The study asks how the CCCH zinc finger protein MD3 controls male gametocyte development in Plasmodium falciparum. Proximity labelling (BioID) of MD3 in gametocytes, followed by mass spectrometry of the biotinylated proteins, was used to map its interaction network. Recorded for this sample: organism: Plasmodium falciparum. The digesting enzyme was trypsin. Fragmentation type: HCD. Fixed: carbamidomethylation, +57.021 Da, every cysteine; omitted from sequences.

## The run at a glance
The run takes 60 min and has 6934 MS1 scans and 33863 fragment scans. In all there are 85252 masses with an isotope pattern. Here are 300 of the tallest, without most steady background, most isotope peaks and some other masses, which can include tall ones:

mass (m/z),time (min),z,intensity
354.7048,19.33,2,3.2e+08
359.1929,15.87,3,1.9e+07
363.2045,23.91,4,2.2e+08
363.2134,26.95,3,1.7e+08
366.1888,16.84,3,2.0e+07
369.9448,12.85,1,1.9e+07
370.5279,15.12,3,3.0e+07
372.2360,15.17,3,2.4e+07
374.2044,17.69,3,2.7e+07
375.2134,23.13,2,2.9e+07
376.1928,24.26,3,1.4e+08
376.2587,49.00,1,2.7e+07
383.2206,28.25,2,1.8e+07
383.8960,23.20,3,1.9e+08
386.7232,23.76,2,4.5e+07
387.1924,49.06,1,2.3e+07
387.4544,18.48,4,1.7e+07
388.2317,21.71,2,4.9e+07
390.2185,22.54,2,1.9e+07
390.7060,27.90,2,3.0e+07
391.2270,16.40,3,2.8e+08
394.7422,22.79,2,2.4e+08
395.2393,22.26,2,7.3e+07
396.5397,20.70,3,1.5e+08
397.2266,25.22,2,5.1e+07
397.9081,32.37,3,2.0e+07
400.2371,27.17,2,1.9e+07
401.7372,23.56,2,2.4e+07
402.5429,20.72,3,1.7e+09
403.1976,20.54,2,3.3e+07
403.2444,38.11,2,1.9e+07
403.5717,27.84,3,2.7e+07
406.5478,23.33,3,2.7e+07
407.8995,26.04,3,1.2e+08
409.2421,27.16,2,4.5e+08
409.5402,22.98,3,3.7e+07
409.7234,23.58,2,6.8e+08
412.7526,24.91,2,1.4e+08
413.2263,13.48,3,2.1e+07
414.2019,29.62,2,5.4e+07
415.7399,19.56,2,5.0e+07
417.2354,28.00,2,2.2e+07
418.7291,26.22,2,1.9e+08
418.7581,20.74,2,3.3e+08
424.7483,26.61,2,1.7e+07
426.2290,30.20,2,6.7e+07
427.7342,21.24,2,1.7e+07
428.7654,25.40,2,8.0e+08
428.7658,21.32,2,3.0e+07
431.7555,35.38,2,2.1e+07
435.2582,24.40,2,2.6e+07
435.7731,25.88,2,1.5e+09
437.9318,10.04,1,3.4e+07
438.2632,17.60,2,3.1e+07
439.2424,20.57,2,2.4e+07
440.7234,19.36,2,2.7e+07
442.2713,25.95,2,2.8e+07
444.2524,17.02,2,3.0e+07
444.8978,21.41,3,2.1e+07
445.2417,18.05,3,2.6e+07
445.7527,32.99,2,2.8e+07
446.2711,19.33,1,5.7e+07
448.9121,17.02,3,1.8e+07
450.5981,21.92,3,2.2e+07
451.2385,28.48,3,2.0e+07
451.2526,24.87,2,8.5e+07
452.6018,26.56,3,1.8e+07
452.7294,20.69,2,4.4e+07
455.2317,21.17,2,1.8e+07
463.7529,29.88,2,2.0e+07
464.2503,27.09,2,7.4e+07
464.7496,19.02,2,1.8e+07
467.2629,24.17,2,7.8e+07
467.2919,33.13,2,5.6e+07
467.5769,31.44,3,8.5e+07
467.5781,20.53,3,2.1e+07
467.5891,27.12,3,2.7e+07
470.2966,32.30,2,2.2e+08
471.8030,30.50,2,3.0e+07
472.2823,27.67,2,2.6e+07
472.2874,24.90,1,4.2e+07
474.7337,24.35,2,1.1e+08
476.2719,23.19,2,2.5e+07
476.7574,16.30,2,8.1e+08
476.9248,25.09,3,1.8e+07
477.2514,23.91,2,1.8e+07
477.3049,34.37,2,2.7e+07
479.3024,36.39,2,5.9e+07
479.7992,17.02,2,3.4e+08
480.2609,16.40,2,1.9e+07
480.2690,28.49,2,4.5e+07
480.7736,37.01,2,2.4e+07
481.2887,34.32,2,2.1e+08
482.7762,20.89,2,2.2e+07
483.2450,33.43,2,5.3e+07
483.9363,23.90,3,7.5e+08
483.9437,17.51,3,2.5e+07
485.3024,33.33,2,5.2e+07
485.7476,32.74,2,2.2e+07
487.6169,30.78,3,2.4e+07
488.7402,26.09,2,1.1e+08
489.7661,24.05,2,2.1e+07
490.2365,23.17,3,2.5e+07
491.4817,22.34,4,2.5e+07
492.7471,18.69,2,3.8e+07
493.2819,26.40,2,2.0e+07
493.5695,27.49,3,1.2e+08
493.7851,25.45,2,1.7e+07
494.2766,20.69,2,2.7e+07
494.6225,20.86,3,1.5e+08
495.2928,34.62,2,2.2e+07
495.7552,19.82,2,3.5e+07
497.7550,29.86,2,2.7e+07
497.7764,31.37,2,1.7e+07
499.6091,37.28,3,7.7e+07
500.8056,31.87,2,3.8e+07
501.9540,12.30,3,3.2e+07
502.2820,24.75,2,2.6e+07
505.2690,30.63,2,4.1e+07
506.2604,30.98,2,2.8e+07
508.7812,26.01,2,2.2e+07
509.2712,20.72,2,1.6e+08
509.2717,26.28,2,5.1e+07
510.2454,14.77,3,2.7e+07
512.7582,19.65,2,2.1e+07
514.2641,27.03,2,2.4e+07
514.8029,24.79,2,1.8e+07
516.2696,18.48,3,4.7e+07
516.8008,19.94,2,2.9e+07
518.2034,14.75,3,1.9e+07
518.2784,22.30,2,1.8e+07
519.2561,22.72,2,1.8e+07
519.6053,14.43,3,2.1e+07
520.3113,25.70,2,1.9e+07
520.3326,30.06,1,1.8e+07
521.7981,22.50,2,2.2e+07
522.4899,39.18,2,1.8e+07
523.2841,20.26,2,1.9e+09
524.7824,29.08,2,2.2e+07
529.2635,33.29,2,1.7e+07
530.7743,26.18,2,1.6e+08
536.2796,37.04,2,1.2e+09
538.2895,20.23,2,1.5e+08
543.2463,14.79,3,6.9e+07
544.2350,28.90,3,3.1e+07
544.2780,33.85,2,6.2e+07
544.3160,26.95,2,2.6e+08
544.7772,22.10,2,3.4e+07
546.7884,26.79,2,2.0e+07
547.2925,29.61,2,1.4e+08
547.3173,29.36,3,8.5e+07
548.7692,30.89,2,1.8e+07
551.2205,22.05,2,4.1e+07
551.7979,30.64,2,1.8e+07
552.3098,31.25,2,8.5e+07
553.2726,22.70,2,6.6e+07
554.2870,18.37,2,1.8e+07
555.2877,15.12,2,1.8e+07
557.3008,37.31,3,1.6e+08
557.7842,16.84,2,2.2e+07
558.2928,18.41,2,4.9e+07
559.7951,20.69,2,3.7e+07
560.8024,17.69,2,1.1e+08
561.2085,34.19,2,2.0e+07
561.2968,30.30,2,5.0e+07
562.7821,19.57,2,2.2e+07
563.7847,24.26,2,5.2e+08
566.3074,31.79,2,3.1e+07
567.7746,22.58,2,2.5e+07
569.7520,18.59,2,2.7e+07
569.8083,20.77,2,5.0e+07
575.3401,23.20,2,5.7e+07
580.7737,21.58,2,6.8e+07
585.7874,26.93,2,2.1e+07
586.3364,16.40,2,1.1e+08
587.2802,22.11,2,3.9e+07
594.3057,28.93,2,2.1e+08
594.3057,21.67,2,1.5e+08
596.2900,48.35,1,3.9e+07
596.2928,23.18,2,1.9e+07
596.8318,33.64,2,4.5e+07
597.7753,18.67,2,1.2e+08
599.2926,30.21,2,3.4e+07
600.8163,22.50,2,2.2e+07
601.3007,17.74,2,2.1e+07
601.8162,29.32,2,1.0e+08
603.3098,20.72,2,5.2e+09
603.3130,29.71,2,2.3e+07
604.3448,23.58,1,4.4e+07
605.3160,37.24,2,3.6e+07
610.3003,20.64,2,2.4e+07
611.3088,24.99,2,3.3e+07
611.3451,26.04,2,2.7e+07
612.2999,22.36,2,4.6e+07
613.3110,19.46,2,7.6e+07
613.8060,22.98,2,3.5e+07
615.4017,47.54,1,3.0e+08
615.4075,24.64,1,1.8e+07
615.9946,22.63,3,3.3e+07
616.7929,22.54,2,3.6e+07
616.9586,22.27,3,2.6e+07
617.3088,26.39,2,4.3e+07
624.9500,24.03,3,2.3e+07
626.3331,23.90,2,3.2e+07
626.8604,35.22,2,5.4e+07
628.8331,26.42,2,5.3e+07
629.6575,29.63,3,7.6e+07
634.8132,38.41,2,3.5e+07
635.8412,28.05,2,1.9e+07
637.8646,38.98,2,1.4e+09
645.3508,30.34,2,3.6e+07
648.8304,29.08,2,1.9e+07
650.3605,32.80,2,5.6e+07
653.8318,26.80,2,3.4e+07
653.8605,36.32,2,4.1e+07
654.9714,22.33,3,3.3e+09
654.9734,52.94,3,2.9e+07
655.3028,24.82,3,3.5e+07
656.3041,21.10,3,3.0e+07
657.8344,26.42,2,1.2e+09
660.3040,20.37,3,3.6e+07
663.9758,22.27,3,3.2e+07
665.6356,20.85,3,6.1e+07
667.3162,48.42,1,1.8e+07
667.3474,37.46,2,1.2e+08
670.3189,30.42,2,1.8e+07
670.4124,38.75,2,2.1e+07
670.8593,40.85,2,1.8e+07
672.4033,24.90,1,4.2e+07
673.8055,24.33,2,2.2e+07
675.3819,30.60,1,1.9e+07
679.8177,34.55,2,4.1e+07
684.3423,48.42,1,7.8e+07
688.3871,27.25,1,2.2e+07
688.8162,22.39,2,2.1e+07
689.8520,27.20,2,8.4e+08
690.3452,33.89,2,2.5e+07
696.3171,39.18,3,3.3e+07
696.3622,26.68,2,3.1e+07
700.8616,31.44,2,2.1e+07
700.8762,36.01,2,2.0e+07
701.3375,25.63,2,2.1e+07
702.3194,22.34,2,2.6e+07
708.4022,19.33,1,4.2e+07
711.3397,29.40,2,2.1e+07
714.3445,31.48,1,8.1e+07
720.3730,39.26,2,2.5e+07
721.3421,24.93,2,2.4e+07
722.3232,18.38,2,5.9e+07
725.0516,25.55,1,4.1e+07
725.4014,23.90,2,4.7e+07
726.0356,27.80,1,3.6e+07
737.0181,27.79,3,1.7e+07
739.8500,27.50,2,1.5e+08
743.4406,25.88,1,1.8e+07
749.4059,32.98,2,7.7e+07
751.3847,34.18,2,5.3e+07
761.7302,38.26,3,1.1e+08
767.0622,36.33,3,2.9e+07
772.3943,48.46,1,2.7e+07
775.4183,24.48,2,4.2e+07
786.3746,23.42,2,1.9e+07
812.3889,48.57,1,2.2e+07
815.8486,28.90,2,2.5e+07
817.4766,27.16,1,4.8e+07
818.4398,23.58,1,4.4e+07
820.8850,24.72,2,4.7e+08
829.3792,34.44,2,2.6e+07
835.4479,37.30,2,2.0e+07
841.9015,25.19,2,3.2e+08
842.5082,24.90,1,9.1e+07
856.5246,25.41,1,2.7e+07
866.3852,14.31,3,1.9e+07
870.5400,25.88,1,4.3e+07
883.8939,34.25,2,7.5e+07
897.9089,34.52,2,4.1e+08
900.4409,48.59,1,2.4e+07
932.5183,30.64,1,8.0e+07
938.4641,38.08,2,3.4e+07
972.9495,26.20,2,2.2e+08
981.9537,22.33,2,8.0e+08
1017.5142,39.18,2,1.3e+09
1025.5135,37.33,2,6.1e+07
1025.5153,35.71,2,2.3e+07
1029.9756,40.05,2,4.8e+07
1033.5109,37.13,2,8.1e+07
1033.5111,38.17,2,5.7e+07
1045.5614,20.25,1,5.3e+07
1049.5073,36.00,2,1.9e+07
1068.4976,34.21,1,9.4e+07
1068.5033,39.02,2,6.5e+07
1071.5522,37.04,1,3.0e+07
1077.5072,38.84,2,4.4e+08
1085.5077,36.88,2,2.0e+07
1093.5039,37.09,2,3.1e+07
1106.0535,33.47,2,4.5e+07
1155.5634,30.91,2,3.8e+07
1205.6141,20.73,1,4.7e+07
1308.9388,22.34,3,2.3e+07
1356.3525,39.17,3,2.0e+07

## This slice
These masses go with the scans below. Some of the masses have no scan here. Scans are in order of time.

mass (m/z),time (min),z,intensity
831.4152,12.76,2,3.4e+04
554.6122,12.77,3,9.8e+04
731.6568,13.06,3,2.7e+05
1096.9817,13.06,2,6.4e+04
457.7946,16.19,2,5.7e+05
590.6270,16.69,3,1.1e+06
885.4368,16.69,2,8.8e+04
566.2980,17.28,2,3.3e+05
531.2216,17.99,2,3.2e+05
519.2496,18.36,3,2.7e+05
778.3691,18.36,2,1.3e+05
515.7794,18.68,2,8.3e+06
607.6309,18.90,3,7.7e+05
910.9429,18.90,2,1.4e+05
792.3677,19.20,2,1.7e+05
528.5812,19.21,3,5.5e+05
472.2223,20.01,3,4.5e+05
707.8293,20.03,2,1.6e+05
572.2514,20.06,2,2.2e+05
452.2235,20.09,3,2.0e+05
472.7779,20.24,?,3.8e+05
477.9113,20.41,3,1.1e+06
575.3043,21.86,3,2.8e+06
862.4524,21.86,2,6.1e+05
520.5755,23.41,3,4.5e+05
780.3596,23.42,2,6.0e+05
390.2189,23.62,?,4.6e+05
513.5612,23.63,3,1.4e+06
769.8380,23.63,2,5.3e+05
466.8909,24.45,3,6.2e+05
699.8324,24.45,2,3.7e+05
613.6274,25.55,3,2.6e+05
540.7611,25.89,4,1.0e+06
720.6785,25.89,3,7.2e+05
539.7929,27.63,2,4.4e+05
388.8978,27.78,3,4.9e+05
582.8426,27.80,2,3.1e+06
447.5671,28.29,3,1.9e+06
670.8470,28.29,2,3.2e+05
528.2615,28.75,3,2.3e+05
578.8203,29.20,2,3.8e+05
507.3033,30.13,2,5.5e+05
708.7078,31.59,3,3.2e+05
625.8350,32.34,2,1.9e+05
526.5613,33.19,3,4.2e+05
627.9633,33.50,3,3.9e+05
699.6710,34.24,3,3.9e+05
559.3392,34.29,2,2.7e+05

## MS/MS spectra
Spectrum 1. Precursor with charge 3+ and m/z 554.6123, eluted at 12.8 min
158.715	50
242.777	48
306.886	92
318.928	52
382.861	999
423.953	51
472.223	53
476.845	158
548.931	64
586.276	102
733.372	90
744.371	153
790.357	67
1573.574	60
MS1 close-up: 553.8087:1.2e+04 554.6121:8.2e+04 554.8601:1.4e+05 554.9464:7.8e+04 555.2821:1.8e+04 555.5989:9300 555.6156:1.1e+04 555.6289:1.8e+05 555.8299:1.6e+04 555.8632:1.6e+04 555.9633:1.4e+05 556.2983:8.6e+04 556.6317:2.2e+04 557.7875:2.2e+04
Peptide candidates:
1. RNSNNFGKGNNNAVR [highly likely, 90%]
Interpreted peaks:
mz,ion
744.371,y7
586.276,b5
790.357,b7
548.931,parent-NH3+++
472.223,b4

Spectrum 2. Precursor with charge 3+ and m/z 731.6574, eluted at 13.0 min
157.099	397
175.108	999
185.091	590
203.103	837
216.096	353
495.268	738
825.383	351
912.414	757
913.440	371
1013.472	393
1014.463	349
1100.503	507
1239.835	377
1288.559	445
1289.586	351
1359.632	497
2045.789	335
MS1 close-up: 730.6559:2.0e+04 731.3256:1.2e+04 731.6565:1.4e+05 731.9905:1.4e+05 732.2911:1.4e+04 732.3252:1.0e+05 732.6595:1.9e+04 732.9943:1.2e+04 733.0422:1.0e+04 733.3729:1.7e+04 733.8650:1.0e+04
Peptide candidates:
1. TTTTNDAEASTSTSSENPNHK [highly likely, 90%]
Interpreted peaks:
mz,ion
175.108,a2
203.103,b2
912.414,y8
495.268,y4
185.091,b2-H2O
1100.503,y10
1359.632,y13
1288.559,y12
1013.472,y9
825.383,y7

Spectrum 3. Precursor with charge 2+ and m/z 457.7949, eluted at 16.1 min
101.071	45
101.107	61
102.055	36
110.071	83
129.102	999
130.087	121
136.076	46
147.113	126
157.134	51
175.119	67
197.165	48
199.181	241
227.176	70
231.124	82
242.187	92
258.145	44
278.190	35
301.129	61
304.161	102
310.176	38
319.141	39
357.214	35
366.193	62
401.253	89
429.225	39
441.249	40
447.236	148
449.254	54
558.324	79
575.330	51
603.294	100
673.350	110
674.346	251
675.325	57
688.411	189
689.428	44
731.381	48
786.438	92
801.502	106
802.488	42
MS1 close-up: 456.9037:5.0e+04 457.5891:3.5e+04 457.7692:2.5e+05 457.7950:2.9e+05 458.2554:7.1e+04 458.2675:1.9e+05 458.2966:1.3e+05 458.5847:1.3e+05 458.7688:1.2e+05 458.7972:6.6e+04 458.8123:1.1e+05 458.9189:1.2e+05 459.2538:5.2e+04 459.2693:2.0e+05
Peptide candidates:
1. ILLKHYK [highly likely, 95%]
Interpreted peaks:
mz,ion
129.102,y1-H2O
199.181,a2
688.411,y5
447.236,y3
147.113,y1
130.087,y1-NH3
801.502,y6
401.253,y6++
110.071,imm(H)
227.176,b2
101.107,imm(K)
575.330,y4
136.076,imm(Y)
429.225,y3-H2O
310.176,y2

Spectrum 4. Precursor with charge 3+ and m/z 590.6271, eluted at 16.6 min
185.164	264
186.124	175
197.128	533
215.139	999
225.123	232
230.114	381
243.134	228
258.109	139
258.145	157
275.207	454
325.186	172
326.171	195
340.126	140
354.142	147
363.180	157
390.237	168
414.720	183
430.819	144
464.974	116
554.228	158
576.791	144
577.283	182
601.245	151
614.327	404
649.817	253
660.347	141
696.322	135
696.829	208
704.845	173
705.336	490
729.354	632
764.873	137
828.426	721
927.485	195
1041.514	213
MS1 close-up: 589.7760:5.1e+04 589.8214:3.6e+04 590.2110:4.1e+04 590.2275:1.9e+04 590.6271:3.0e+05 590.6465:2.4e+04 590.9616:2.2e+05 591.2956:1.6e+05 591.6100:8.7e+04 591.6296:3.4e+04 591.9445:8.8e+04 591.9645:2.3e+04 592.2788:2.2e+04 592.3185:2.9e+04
Peptide candidates:
1. ELTQEQNVVDSHDKK [almost certain, 99%]
Interpreted peaks:
mz,ion
215.139,a2
828.426,y7
729.354,b6
705.336,y12-NH3++
275.207,y2
614.327,y5
230.114,int TQ
649.817,y11++
225.123,b2-H2O
243.134,b2
1041.514,b9
326.171,b3-H2O
927.485,y8
414.720,y7++
704.845,y12-H2O++
390.237,y3
576.791,y10-NH3++
340.126,int DSH
258.109,int QE

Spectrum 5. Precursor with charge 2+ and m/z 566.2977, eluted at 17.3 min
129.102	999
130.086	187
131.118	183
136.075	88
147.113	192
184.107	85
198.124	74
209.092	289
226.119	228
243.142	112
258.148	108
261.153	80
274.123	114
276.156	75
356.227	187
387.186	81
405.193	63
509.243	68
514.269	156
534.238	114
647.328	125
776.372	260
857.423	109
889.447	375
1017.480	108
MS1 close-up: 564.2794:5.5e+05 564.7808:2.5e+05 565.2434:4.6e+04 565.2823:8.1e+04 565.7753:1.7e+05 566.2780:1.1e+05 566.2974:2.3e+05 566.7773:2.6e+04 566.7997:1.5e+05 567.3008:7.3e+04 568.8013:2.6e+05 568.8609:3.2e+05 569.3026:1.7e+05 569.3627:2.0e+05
Peptide candidates:
1. NKIEIEEEK [almost certain, 99%]
Interpreted peaks:
mz,ion
129.102,y1-H2O
889.447,y7
776.372,y6
226.119,b2-NH3
147.113,y1
130.086,y1-NH3
356.227,b3
647.328,y5
534.238,y4
243.142,b2
258.148,y2-H2O
387.186,y3-H2O
276.156,y2
405.193,y3

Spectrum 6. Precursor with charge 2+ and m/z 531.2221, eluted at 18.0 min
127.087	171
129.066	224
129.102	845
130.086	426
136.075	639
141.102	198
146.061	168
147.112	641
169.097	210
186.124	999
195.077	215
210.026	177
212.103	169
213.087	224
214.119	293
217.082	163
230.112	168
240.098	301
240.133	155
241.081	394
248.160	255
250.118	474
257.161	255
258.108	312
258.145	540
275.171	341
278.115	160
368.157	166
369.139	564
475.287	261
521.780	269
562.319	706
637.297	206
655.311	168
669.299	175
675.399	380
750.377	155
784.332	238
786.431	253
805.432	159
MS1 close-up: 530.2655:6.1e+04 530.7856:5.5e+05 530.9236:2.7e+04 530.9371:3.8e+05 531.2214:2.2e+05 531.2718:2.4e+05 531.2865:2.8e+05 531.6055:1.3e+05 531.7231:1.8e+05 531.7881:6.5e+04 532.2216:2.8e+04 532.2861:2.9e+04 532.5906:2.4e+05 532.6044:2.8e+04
Peptide candidates:
1. NYDNYNMK [highly likely, 90%]
Interpreted peaks:
mz,ion
129.102,y1-H2O
147.112,y1
136.075,imm(Y)
250.118,a2
130.086,y1-NH3
784.332,y6
669.299,y5
278.115,b2

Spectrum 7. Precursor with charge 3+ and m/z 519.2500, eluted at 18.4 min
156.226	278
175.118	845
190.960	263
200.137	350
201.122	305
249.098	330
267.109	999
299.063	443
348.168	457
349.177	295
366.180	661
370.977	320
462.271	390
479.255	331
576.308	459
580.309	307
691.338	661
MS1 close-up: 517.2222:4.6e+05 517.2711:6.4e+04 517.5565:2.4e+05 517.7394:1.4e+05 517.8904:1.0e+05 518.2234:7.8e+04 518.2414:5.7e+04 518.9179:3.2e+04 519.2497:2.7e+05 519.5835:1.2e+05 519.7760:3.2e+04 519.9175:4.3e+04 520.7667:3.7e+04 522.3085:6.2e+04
Peptide candidates:
1. EHVLEEQDNSSIR [almost certain, 99%]
Interpreted peaks:
mz,ion
267.109,b2
175.118,y1
691.338,y6
366.180,b3
576.308,y5
348.168,b3-H2O
462.271,y4
479.255,b4
249.098,b2-H2O
201.122,int SI

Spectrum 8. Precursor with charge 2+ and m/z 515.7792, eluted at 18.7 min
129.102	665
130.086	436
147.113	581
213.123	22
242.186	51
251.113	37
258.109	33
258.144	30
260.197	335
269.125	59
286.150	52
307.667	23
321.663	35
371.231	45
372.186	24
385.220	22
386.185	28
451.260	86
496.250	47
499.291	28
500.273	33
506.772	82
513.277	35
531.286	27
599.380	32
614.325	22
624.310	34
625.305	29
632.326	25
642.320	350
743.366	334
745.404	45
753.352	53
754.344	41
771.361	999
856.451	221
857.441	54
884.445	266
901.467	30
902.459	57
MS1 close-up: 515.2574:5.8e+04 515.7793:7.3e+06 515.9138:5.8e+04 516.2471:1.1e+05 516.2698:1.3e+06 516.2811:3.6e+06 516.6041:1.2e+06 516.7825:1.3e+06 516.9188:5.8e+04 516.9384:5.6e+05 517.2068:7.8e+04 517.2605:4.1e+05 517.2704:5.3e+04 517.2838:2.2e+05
Peptide candidates:
1. ERLDQELK [almost certain, 99%]
Interpreted peaks:
mz,ion
771.361,b6
129.102,y1-H2O
147.113,y1
130.086,y1-NH3
642.320,b5
260.197,y2
743.366,a6
884.445,b7
856.451,a7
451.260,y7++
506.772,parent-H2O++
269.125,b2-NH3
753.352,b6-H2O
286.150,b2
242.186,y2-H2O
496.250,b4-H2O
745.404,y6
371.231,y3-H2O
513.277,int RLDQ
321.663,b5++
624.310,b5-H2O
500.273,y4-NH3
258.109,int QE
499.291,y4-H2O
386.185,b6++
632.326,y5
385.220,int RLD
614.325,a5

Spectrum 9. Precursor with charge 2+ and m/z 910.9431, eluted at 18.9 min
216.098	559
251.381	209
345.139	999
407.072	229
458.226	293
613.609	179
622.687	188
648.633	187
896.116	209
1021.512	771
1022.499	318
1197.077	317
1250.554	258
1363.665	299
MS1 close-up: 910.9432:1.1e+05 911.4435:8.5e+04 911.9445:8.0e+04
Peptide candidates:
1. TNEIINDPNNSYNKGK [highly likely, 90%]
Interpreted peaks:
mz,ion
345.139,b3
1021.512,y9
216.098,b2
1363.665,y12
458.226,b4

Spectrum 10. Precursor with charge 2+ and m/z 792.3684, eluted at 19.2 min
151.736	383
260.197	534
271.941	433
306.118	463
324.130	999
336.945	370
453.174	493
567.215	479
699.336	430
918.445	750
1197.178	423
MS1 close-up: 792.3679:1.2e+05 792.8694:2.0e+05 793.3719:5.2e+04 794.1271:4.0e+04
Peptide candidates:
1. GEHENVINSNDDLK [highly likely, 90%]
Interpreted peaks:
mz,ion
324.130,b3
918.445,y8
260.197,y2
453.174,b4
567.215,b5
306.118,b3-H2O
699.336,y12++

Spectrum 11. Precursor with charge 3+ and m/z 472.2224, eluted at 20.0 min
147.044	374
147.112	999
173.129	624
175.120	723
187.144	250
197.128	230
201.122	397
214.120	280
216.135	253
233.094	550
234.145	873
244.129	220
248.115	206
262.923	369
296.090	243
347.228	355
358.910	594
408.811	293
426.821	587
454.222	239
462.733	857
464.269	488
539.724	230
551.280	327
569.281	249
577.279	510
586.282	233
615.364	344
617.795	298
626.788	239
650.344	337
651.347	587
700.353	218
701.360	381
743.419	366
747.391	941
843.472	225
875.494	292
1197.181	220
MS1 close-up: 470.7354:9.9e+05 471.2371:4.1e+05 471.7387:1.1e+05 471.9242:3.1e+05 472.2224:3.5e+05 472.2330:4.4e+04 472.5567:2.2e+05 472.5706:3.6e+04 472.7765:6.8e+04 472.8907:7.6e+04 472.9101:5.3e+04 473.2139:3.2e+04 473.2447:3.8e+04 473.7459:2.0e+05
Peptide candidates:
1. YNDM(ox)KGLDDLSK [almost certain, 99%]
Interpreted peaks:
mz,ion
147.112,y1
747.391,y7
234.145,y2
577.279,y5
347.228,y3
617.795,y11-NH3++
875.494,y8
216.135,y2-H2O
569.281,y10++

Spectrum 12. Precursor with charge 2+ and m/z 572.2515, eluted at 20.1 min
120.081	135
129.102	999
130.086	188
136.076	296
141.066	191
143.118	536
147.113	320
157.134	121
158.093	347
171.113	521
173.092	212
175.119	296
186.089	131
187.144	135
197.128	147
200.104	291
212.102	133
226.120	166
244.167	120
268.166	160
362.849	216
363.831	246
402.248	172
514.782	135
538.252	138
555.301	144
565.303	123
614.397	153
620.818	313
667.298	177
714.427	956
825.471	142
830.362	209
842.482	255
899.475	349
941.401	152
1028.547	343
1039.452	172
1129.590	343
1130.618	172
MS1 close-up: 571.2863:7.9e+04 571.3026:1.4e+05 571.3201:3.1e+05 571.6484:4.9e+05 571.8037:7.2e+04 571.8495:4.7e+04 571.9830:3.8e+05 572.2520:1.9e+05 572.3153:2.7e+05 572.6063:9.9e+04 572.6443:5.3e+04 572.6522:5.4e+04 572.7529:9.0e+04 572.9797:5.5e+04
Peptide candidates:
1. NAQYEEFDK [almost certain, 99%]
Interpreted peaks:
mz,ion
129.102,y1-H2O
158.093,a2
147.113,y1
136.076,imm(Y)
830.362,y6
130.086,y1-NH3
667.298,y5
941.401,y7-NH3
538.252,y4
120.081,imm(F)
186.089,b2

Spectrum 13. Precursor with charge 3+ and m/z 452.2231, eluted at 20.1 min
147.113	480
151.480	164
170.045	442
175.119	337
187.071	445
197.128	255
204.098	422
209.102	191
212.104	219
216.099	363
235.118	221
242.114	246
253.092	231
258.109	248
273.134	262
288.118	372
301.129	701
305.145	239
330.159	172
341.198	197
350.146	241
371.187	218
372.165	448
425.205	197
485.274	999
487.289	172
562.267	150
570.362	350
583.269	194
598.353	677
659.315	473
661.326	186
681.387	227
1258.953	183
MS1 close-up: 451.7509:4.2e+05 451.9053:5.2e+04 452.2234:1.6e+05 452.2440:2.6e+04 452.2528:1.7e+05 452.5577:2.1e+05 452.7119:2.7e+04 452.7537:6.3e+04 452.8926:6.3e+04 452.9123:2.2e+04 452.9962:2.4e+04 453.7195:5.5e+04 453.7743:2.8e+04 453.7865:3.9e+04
Peptide candidates:
1. YHAPNIPHDYK [almost certain, 99%]
Interpreted peaks:
mz,ion
301.129,b2
147.113,y1
659.315,y5
372.165,b3
204.098,y3-H2O++
273.134,a2
350.146,int PHD
425.205,y3
583.269,b5
330.159,y5++
562.267,y4

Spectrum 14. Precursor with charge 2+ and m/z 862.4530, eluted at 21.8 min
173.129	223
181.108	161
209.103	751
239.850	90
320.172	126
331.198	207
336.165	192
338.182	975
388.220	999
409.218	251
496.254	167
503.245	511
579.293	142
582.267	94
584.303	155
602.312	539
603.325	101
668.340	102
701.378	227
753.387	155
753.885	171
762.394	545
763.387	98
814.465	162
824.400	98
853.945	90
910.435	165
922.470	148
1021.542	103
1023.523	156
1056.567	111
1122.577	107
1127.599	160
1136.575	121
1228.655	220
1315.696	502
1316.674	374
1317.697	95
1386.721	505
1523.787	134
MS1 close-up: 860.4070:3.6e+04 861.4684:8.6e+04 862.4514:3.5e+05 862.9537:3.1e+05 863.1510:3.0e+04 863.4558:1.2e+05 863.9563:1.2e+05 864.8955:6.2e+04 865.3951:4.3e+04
Peptide candidates:
1. TVHASTANQLVVDGPSK [almost certain, 99%]
Interpreted peaks:
mz,ion
388.220,y4
338.182,b3
209.103,int HA
762.394,y15++
602.312,y6
503.245,y5
1386.721,y14
1315.696,y13
409.218,b4
701.378,y7
173.129,a2
1228.655,y12
331.198,y3
753.885,y15-NH3++
496.254,b5
910.435,b9
814.465,y8
181.108,int HA-CO
1127.599,y11
1023.523,b10
753.387,y15-H2O++
584.303,y6-H2O
579.293,b6-H2O
1523.787,y15
320.172,b3-H2O
1056.567,y10
1122.577,b11
668.340,b7
853.945,parent-NH3++

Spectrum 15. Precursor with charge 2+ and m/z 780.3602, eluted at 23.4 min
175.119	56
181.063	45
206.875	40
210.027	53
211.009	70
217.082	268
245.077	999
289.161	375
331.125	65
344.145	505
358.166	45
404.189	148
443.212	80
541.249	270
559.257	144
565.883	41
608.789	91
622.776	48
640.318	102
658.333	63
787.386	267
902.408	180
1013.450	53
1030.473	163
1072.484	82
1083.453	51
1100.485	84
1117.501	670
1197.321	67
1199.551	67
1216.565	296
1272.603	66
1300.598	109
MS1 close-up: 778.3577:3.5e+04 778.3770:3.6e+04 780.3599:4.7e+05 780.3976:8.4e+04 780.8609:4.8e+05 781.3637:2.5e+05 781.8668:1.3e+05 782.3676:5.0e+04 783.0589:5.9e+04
Peptide candidates:
1. DEVVSQDFVHDNR [almost certain, 99%]
Interpreted peaks:
mz,ion
245.077,b2
1117.501,y9
344.145,b3
289.161,y2
1216.565,y10
541.249,y4
217.082,a2
787.386,y6
902.408,y7
1030.473,y8
404.189,y3
559.257,y9++
640.318,y5
608.789,y10++
1100.485,y9-NH3
443.212,b4
1199.551,y10-NH3
331.125,int SQD
658.333,y11++
175.119,y1
1013.450,y8-NH3

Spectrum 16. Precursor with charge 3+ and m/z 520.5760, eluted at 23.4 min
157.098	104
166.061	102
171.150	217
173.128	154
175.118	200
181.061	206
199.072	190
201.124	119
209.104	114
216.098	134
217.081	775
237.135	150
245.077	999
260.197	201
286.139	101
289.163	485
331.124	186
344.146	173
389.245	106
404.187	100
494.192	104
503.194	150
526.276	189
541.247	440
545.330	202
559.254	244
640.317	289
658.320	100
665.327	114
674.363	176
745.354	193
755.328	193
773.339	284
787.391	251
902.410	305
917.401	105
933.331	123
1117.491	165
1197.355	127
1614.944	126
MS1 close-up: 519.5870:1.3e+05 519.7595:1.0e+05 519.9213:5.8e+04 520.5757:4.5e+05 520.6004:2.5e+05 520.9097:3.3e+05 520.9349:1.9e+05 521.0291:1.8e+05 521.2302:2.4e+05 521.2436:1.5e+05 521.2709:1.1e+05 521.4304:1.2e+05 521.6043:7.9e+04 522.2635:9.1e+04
The same neutral mass as scan 15, in a different charge state and at about the same time. Recurring here: that scan's y3, y4, y5, y6, y7, y9, y9++ and y11++.
Peptide candidates:
1. DEVVSQDFVHDNR [almost certain, 99%]
Interpreted peaks:
mz,ion
245.077,b2
217.081,a2
289.163,y2
541.247,y4
902.410,y7
640.317,y5
773.339,b7
787.391,y6
559.254,y9++
175.118,y1
755.328,b7-H2O
331.124,int SQD
344.146,b3
1117.491,y9
237.135,int VH
216.098,int SQ
404.187,y3
658.320,y11++

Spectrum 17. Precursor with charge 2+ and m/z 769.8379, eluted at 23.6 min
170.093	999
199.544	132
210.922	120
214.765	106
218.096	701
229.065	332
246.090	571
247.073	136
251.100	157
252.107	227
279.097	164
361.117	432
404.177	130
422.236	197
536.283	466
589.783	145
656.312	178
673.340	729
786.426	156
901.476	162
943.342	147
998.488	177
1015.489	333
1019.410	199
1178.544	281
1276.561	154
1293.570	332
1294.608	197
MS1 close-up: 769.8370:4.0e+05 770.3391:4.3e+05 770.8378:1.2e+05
Peptide candidates:
1. NMDYNDIHNFQK [almost certain, 99%]
Interpreted peaks:
mz,ion
673.340,y5
218.096,a2
246.090,b2
536.283,y4
361.117,b3
1015.489,y8
229.065,b2-NH3
1293.570,y10
1178.544,y9
252.107,int HN
422.236,y3
656.312,y5-NH3
279.097,int DY
251.100,int DY-CO
786.426,y6
1276.561,y10-NH3
589.783,y9++
247.073,int MD

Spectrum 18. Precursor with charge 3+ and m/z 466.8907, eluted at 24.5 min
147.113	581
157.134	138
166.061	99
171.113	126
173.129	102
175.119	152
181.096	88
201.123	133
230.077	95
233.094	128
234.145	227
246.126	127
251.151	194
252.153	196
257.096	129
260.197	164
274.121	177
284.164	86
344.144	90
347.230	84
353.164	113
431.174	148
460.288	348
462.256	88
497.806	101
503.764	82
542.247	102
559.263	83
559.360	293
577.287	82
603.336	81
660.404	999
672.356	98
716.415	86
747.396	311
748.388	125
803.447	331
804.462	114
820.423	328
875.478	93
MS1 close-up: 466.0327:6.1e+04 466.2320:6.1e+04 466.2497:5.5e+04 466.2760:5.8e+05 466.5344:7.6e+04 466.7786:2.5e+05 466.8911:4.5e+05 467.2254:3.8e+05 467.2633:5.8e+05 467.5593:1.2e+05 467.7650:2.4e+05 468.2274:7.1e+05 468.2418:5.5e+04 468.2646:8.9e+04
Compared with scan 11, this peptide measures about 16.00 Da lighter. Shared peaks include that scan's y1, y2, y3, y5, y7 and y8.
Peptide candidates:
1. YNDMKGLDDLSK [almost certain, 99%]
Interpreted peaks:
mz,ion
147.113,y1
747.396,y7
234.145,y2
672.356,y6-H2O
875.478,y8
344.144,int LDD
462.256,y4
347.230,y3
559.263,y5-H2O
503.764,y9++
577.287,y5

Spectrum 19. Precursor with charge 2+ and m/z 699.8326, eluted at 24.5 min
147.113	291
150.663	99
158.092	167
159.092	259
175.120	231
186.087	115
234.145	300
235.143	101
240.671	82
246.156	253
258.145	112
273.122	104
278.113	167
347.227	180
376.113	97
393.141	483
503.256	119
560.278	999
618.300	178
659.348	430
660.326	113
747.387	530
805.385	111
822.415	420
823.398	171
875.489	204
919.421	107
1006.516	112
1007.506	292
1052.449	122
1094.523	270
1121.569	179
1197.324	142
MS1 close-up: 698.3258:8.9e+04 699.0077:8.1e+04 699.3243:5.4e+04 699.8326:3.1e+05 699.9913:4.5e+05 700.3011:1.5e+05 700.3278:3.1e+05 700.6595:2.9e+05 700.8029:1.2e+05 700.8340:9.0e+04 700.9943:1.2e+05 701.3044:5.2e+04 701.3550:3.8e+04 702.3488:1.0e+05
The same neutral mass as scan 18, at another charge and at about the same time. The peaks in common include scan 18's y1, y2, y3, y7 and y8.
Peptide candidates:
1. YNDMKGLDDLSK [almost certain, 99%]
Interpreted peaks:
mz,ion
747.387,y7
393.141,b3
234.145,y2
147.113,y1
875.489,y8
347.227,y3
1121.569,y10
618.300,y11++
278.113,b2
1052.449,b9
1006.516,y9
376.113,b3-NH3

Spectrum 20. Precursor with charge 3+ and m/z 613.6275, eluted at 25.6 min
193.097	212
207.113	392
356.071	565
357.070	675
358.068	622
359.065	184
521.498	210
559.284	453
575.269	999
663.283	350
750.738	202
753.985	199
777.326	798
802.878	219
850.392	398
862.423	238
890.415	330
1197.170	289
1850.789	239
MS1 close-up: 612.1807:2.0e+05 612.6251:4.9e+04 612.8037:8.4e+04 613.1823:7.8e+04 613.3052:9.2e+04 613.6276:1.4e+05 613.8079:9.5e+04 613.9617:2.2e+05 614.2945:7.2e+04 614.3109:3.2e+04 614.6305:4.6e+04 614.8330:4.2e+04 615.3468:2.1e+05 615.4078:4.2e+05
Peptide candidates:
1. NRYDNNLVFQPSDEK [highly likely, 90%]
Interpreted peaks:
mz,ion
575.269,y5
777.326,b6
850.392,y7
663.283,b5
890.415,b7

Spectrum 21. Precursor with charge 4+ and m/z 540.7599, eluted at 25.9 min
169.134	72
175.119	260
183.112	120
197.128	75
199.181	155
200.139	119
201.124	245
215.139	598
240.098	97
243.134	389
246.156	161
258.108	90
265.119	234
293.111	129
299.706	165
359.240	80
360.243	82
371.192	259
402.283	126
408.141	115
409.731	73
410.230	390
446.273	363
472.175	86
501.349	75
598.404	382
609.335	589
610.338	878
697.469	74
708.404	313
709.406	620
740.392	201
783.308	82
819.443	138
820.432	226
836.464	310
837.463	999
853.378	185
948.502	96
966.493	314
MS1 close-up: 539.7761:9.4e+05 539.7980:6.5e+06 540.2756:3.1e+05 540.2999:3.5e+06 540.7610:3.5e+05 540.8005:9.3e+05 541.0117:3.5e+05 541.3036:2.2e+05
Peptide candidates:
1. YEDICPTSHNMDVPVVKR [highly likely, 90%]
Interpreted peaks:
mz,ion
598.404,y5
175.119,y1
265.119,a2
740.392,y13++
299.706,y5++
293.111,b2
402.283,y3
200.139,y5+++
408.141,b3
501.349,y4
697.469,y6
Further peaks fit a co-eluting peptide: LEQVYSIAR (2+), giving b2 243.134, y2 246.156, y3 359.240, b3 371.192, y4 446.273, y5 609.335, y6 708.404, y7 836.464

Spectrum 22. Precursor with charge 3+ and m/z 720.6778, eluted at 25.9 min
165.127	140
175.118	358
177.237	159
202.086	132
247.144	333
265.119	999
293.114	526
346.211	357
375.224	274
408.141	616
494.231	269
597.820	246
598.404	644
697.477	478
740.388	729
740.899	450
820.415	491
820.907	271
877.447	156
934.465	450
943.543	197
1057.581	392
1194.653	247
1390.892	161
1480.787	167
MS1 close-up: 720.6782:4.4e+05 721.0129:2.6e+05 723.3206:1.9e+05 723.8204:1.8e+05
The same neutral mass as scan 21, at another charge and at about the same time. The peaks in common include scan 21's b2, b3, y1, y5, y6 and y13++.
Peptide candidates:
1. YEDICPTSHNMDVPVVKR [almost certain, 99%]
Interpreted peaks:
mz,ion
265.119,a2
740.388,y13++
598.404,y5
408.141,b3
293.114,b2
820.415,y14++
697.477,y6
934.465,y16++
1057.581,y9
175.118,y1
1194.653,y10
597.820,y10++
943.543,y8

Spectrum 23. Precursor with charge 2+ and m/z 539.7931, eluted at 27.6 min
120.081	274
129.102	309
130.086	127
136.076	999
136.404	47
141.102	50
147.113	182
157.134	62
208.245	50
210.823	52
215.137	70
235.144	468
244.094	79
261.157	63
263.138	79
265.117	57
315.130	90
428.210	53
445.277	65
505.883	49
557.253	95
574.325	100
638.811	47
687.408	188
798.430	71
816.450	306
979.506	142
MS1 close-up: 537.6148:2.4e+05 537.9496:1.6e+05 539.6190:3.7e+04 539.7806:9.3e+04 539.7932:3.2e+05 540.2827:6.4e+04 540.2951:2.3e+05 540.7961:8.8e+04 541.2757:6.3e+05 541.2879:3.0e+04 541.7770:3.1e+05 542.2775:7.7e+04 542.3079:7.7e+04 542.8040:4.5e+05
Peptide candidates:
1. VYEIENAIK [almost certain, 99%]
Interpreted peaks:
mz,ion
136.076,imm(Y)
235.144,a2
129.102,y1-H2O
816.450,y7
687.408,y6
147.113,y1
979.506,y8
130.086,y1-NH3
574.325,y5
315.130,int ENA
263.138,b2
244.094,int EN
798.430,y7-H2O
445.277,y4

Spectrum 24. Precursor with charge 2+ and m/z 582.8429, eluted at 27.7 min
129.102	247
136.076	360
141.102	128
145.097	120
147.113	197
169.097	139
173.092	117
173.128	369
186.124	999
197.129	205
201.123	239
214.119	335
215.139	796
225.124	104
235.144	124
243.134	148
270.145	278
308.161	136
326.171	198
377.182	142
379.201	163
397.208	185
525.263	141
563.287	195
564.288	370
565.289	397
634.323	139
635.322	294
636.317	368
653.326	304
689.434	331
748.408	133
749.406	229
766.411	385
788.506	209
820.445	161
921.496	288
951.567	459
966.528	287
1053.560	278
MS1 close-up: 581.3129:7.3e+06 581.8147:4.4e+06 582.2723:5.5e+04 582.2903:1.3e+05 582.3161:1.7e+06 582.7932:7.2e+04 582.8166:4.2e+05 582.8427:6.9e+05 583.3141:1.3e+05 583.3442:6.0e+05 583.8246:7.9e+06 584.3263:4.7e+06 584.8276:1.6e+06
Peptide candidates:
1. NVYVGPFIKK [highly likely, 90%]
Interpreted peaks:
mz,ion
186.124,a2
951.567,y8
136.076,imm(Y)
214.119,b2
689.434,y6
129.102,y1-H2O
788.506,y7
147.113,y1
377.182,b3
Further peaks fit a co-eluting peptide: LSSLIQQYSK (2+), giving b2 201.123, y3 397.208, y5 653.326, y6 766.411, y8 966.528, y9 1053.560

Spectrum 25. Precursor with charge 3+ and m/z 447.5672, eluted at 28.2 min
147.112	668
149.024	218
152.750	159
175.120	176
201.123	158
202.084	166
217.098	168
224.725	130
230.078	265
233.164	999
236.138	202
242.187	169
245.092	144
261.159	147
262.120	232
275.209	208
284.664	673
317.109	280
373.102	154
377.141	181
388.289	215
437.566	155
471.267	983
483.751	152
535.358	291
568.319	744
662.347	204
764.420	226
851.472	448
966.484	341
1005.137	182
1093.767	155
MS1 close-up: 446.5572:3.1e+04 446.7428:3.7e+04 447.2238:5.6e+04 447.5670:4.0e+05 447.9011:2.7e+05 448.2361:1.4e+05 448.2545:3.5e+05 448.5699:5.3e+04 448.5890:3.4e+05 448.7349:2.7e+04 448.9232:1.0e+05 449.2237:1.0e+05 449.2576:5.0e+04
Peptide candidates:
1. LFNDSNDFLKK [almost certain, 99%]
Interpreted peaks:
mz,ion
233.164,a2
147.112,y1
851.472,y7
966.484,y8
535.358,y4
317.109,int NDS
764.420,y6
388.289,y3
275.209,y2
377.141,int FND
483.751,y8++
261.159,b2

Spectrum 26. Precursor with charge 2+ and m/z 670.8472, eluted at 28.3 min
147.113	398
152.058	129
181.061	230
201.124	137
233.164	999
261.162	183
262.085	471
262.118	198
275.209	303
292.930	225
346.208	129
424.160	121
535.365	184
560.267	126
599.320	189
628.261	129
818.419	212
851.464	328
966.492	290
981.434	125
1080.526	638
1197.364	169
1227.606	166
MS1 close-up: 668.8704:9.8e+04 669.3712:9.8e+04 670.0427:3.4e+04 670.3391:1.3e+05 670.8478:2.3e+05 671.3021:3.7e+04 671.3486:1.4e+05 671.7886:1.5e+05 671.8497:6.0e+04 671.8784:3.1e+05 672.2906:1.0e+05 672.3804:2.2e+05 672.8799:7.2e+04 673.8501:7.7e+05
Same neutral mass as scan 25, at another charge and at about the same time. Shared peaks include that scan's b2, y1, y2, y4, y7 and y8.
Peptide candidates:
1. LFNDSNDFLKK [almost certain, 99%]
Interpreted peaks:
mz,ion
233.164,a2
1080.526,y9
147.113,y1
851.464,y7
275.209,y2
966.492,y8
262.118,int FN
535.365,y4
261.162,b2
1227.606,y10

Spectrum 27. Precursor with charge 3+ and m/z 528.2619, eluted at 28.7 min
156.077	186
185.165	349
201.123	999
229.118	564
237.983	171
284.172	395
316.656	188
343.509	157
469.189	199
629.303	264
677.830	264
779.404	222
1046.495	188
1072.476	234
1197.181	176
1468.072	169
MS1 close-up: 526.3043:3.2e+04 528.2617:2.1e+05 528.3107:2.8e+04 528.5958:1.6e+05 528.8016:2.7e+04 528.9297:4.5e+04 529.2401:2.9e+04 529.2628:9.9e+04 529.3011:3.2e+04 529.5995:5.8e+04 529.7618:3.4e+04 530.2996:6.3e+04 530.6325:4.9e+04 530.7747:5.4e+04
Peptide candidates:
1. VEPPNCFDQVLHK [highly likely, 90%]
Interpreted peaks:
mz,ion
201.123,a2
229.118,b2
284.172,y2
677.830,y11++
629.303,y10++
1046.495,y8

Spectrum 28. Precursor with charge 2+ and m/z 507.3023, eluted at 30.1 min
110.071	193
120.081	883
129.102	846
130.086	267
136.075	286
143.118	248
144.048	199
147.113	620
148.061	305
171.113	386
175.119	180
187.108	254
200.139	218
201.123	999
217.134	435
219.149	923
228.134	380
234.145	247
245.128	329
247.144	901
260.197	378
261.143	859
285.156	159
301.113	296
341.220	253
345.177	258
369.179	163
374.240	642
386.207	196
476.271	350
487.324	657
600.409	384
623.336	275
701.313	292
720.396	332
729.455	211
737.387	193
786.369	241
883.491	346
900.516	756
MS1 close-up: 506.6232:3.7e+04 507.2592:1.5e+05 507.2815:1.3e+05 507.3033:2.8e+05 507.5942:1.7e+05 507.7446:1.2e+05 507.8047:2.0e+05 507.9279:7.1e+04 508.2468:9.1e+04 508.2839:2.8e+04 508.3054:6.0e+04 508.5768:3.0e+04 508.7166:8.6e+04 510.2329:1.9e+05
Peptide candidates:
1. LGNEIINIK [almost certain, 99%]
Interpreted peaks:
mz,ion
129.102,y1-H2O
900.516,y8
487.324,y4
374.240,y3
147.113,y1
171.113,b2
600.409,y5
260.197,y2
883.491,y8-NH3
301.113,int GNE
623.336,b6-NH3
130.086,y1-NH3
341.220,int IIN
143.118,a2
729.455,y6
737.387,b7-NH3
285.156,b3

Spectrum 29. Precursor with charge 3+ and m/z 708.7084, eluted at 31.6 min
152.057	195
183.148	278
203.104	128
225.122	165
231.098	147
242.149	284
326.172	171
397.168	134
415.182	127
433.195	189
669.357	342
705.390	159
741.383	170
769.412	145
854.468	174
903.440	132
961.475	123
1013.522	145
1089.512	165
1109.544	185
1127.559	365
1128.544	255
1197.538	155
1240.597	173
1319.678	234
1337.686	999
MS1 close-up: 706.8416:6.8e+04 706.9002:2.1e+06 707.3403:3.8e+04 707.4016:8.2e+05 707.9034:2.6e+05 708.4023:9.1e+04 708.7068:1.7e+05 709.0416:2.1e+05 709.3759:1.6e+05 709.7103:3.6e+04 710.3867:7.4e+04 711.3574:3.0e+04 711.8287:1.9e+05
Peptide candidates:
1. LQTTTEIPIDGTIYDTSKK [highly likely, 90%]
Interpreted peaks:
mz,ion
1337.686,y12
1127.559,y10
669.357,y12++
242.149,b2
1319.678,y12-H2O
433.195,int TTTE
1109.544,y10-H2O
854.468,y7
326.172,b3-NH3
741.383,y6
225.122,b2-NH3
231.098,int TE
769.412,b7-H2O
203.104,int TT

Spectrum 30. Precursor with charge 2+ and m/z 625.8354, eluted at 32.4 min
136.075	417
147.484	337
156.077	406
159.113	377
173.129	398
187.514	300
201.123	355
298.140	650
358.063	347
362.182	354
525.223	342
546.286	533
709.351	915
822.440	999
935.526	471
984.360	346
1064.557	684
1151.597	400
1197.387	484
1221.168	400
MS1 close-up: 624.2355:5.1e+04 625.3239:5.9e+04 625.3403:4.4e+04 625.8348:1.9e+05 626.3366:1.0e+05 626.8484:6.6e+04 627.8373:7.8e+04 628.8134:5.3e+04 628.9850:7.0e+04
Peptide candidates:
1. VSEIIYEELR [almost certain, 99%]
Interpreted peaks:
mz,ion
822.440,y6
709.351,y5
1064.557,y8
298.140,b3-H2O
546.286,y4
935.526,y7
136.075,imm(Y)
1151.597,y9
159.113,a2

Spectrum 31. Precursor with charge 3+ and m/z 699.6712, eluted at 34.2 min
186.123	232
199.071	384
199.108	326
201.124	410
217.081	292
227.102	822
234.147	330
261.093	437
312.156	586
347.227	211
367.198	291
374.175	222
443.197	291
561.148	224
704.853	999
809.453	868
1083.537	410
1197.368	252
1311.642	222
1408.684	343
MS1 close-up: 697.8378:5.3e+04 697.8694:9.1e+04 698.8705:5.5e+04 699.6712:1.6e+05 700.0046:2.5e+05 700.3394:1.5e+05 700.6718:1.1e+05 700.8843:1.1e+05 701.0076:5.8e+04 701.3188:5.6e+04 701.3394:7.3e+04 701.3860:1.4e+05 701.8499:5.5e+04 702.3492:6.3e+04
Peptide candidates:
1. ESIMEVPEVNCPHIDISK [highly likely, 90%]
Interpreted peaks:
mz,ion
704.853,y12++
809.453,y7
227.102,int PE
312.156,b3-H2O
261.093,int ME
201.124,int SI
1083.537,y9
199.071,b2-H2O
1408.684,y12
234.147,y2
199.108,int PE-CO
217.081,b2
443.197,b4-H2O
374.175,int IME
1311.642,y11
347.227,y3

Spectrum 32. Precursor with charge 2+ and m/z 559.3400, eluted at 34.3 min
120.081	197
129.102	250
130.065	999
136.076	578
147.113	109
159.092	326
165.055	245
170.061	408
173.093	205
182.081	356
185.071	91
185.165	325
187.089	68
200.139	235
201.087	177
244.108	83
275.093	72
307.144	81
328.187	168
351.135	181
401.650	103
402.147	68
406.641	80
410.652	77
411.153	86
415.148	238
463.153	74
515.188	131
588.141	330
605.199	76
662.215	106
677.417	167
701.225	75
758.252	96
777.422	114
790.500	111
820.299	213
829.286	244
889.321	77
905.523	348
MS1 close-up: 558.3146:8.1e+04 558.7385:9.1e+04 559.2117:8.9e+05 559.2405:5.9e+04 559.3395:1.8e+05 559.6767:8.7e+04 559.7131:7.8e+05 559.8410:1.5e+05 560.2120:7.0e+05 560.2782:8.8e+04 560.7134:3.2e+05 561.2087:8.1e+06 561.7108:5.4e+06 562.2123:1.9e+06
Peptide candidates:
1. VLDINLFRK [more likely than not, 70%]
2. VIDINLFRK [less likely, 25%]
Leucine and isoleucine cannot be told apart here.
Interpreted peaks, assuming the first:
mz,ion
905.523,y7
185.165,a2
129.102,y1-H2O
120.081,imm(F)
328.187,b3
677.417,y5
790.500,y6
147.113,y1

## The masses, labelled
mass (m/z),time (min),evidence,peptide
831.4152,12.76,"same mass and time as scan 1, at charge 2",RNSNNFGKGNNNAVR
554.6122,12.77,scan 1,RNSNNFGKGNNNAVR
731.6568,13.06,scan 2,TTTTNDAEASTSTSSENPNHK
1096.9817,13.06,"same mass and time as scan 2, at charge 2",TTTTNDAEASTSTSSENPNHK
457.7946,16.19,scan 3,ILLKHYK
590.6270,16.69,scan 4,ELTQEQNVVDSHDKK
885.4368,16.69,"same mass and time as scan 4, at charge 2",ELTQEQNVVDSHDKK
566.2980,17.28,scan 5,NKIEIEEEK
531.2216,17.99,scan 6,NYDNYNMK
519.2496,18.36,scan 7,EHVLEEQDNSSIR
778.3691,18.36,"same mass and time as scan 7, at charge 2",EHVLEEQDNSSIR
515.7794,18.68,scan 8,ERLDQELK
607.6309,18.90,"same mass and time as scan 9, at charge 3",TNEIINDPNNSYNKGK
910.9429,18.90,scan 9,TNEIINDPNNSYNKGK
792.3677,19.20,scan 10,GEHENVINSNDDLK
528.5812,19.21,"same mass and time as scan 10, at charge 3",GEHENVINSNDDLK
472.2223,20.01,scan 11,YNDM(ox)KGLDDLSK
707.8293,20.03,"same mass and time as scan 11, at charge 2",YNDM(ox)KGLDDLSK
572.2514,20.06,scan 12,NAQYEEFDK
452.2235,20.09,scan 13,YHAPNIPHDYK
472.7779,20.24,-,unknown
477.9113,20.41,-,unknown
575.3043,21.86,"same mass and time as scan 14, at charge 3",TVHASTANQLVVDGPSK
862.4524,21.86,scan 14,TVHASTANQLVVDGPSK
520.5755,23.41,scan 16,DEVVSQDFVHDNR
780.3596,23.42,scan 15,DEVVSQDFVHDNR
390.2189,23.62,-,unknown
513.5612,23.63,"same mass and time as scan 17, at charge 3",NMDYNDIHNFQK
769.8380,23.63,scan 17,NMDYNDIHNFQK
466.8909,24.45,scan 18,YNDMKGLDDLSK
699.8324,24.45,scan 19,YNDMKGLDDLSK
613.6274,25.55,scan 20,NRYDNNLVFQPSDEK
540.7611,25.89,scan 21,YEDICPTSHNMDVPVVKR
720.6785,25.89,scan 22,YEDICPTSHNMDVPVVKR
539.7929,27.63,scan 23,VYEIENAIK
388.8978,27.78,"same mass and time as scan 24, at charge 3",NVYVGPFIKK
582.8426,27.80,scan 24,NVYVGPFIKK
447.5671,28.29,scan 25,LFNDSNDFLKK
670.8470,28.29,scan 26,LFNDSNDFLKK
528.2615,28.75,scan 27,VEPPNCFDQVLHK
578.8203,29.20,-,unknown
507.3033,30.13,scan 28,LGNEIINIK
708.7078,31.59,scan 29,LQTTTEIPIDGTIYDTSKK
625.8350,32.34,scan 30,VSEIIYEELR
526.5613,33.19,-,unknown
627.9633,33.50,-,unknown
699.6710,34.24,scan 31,ESIMEVPEVNCPHIDISK
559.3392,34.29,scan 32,VLDINLFRK (I or L uncertain)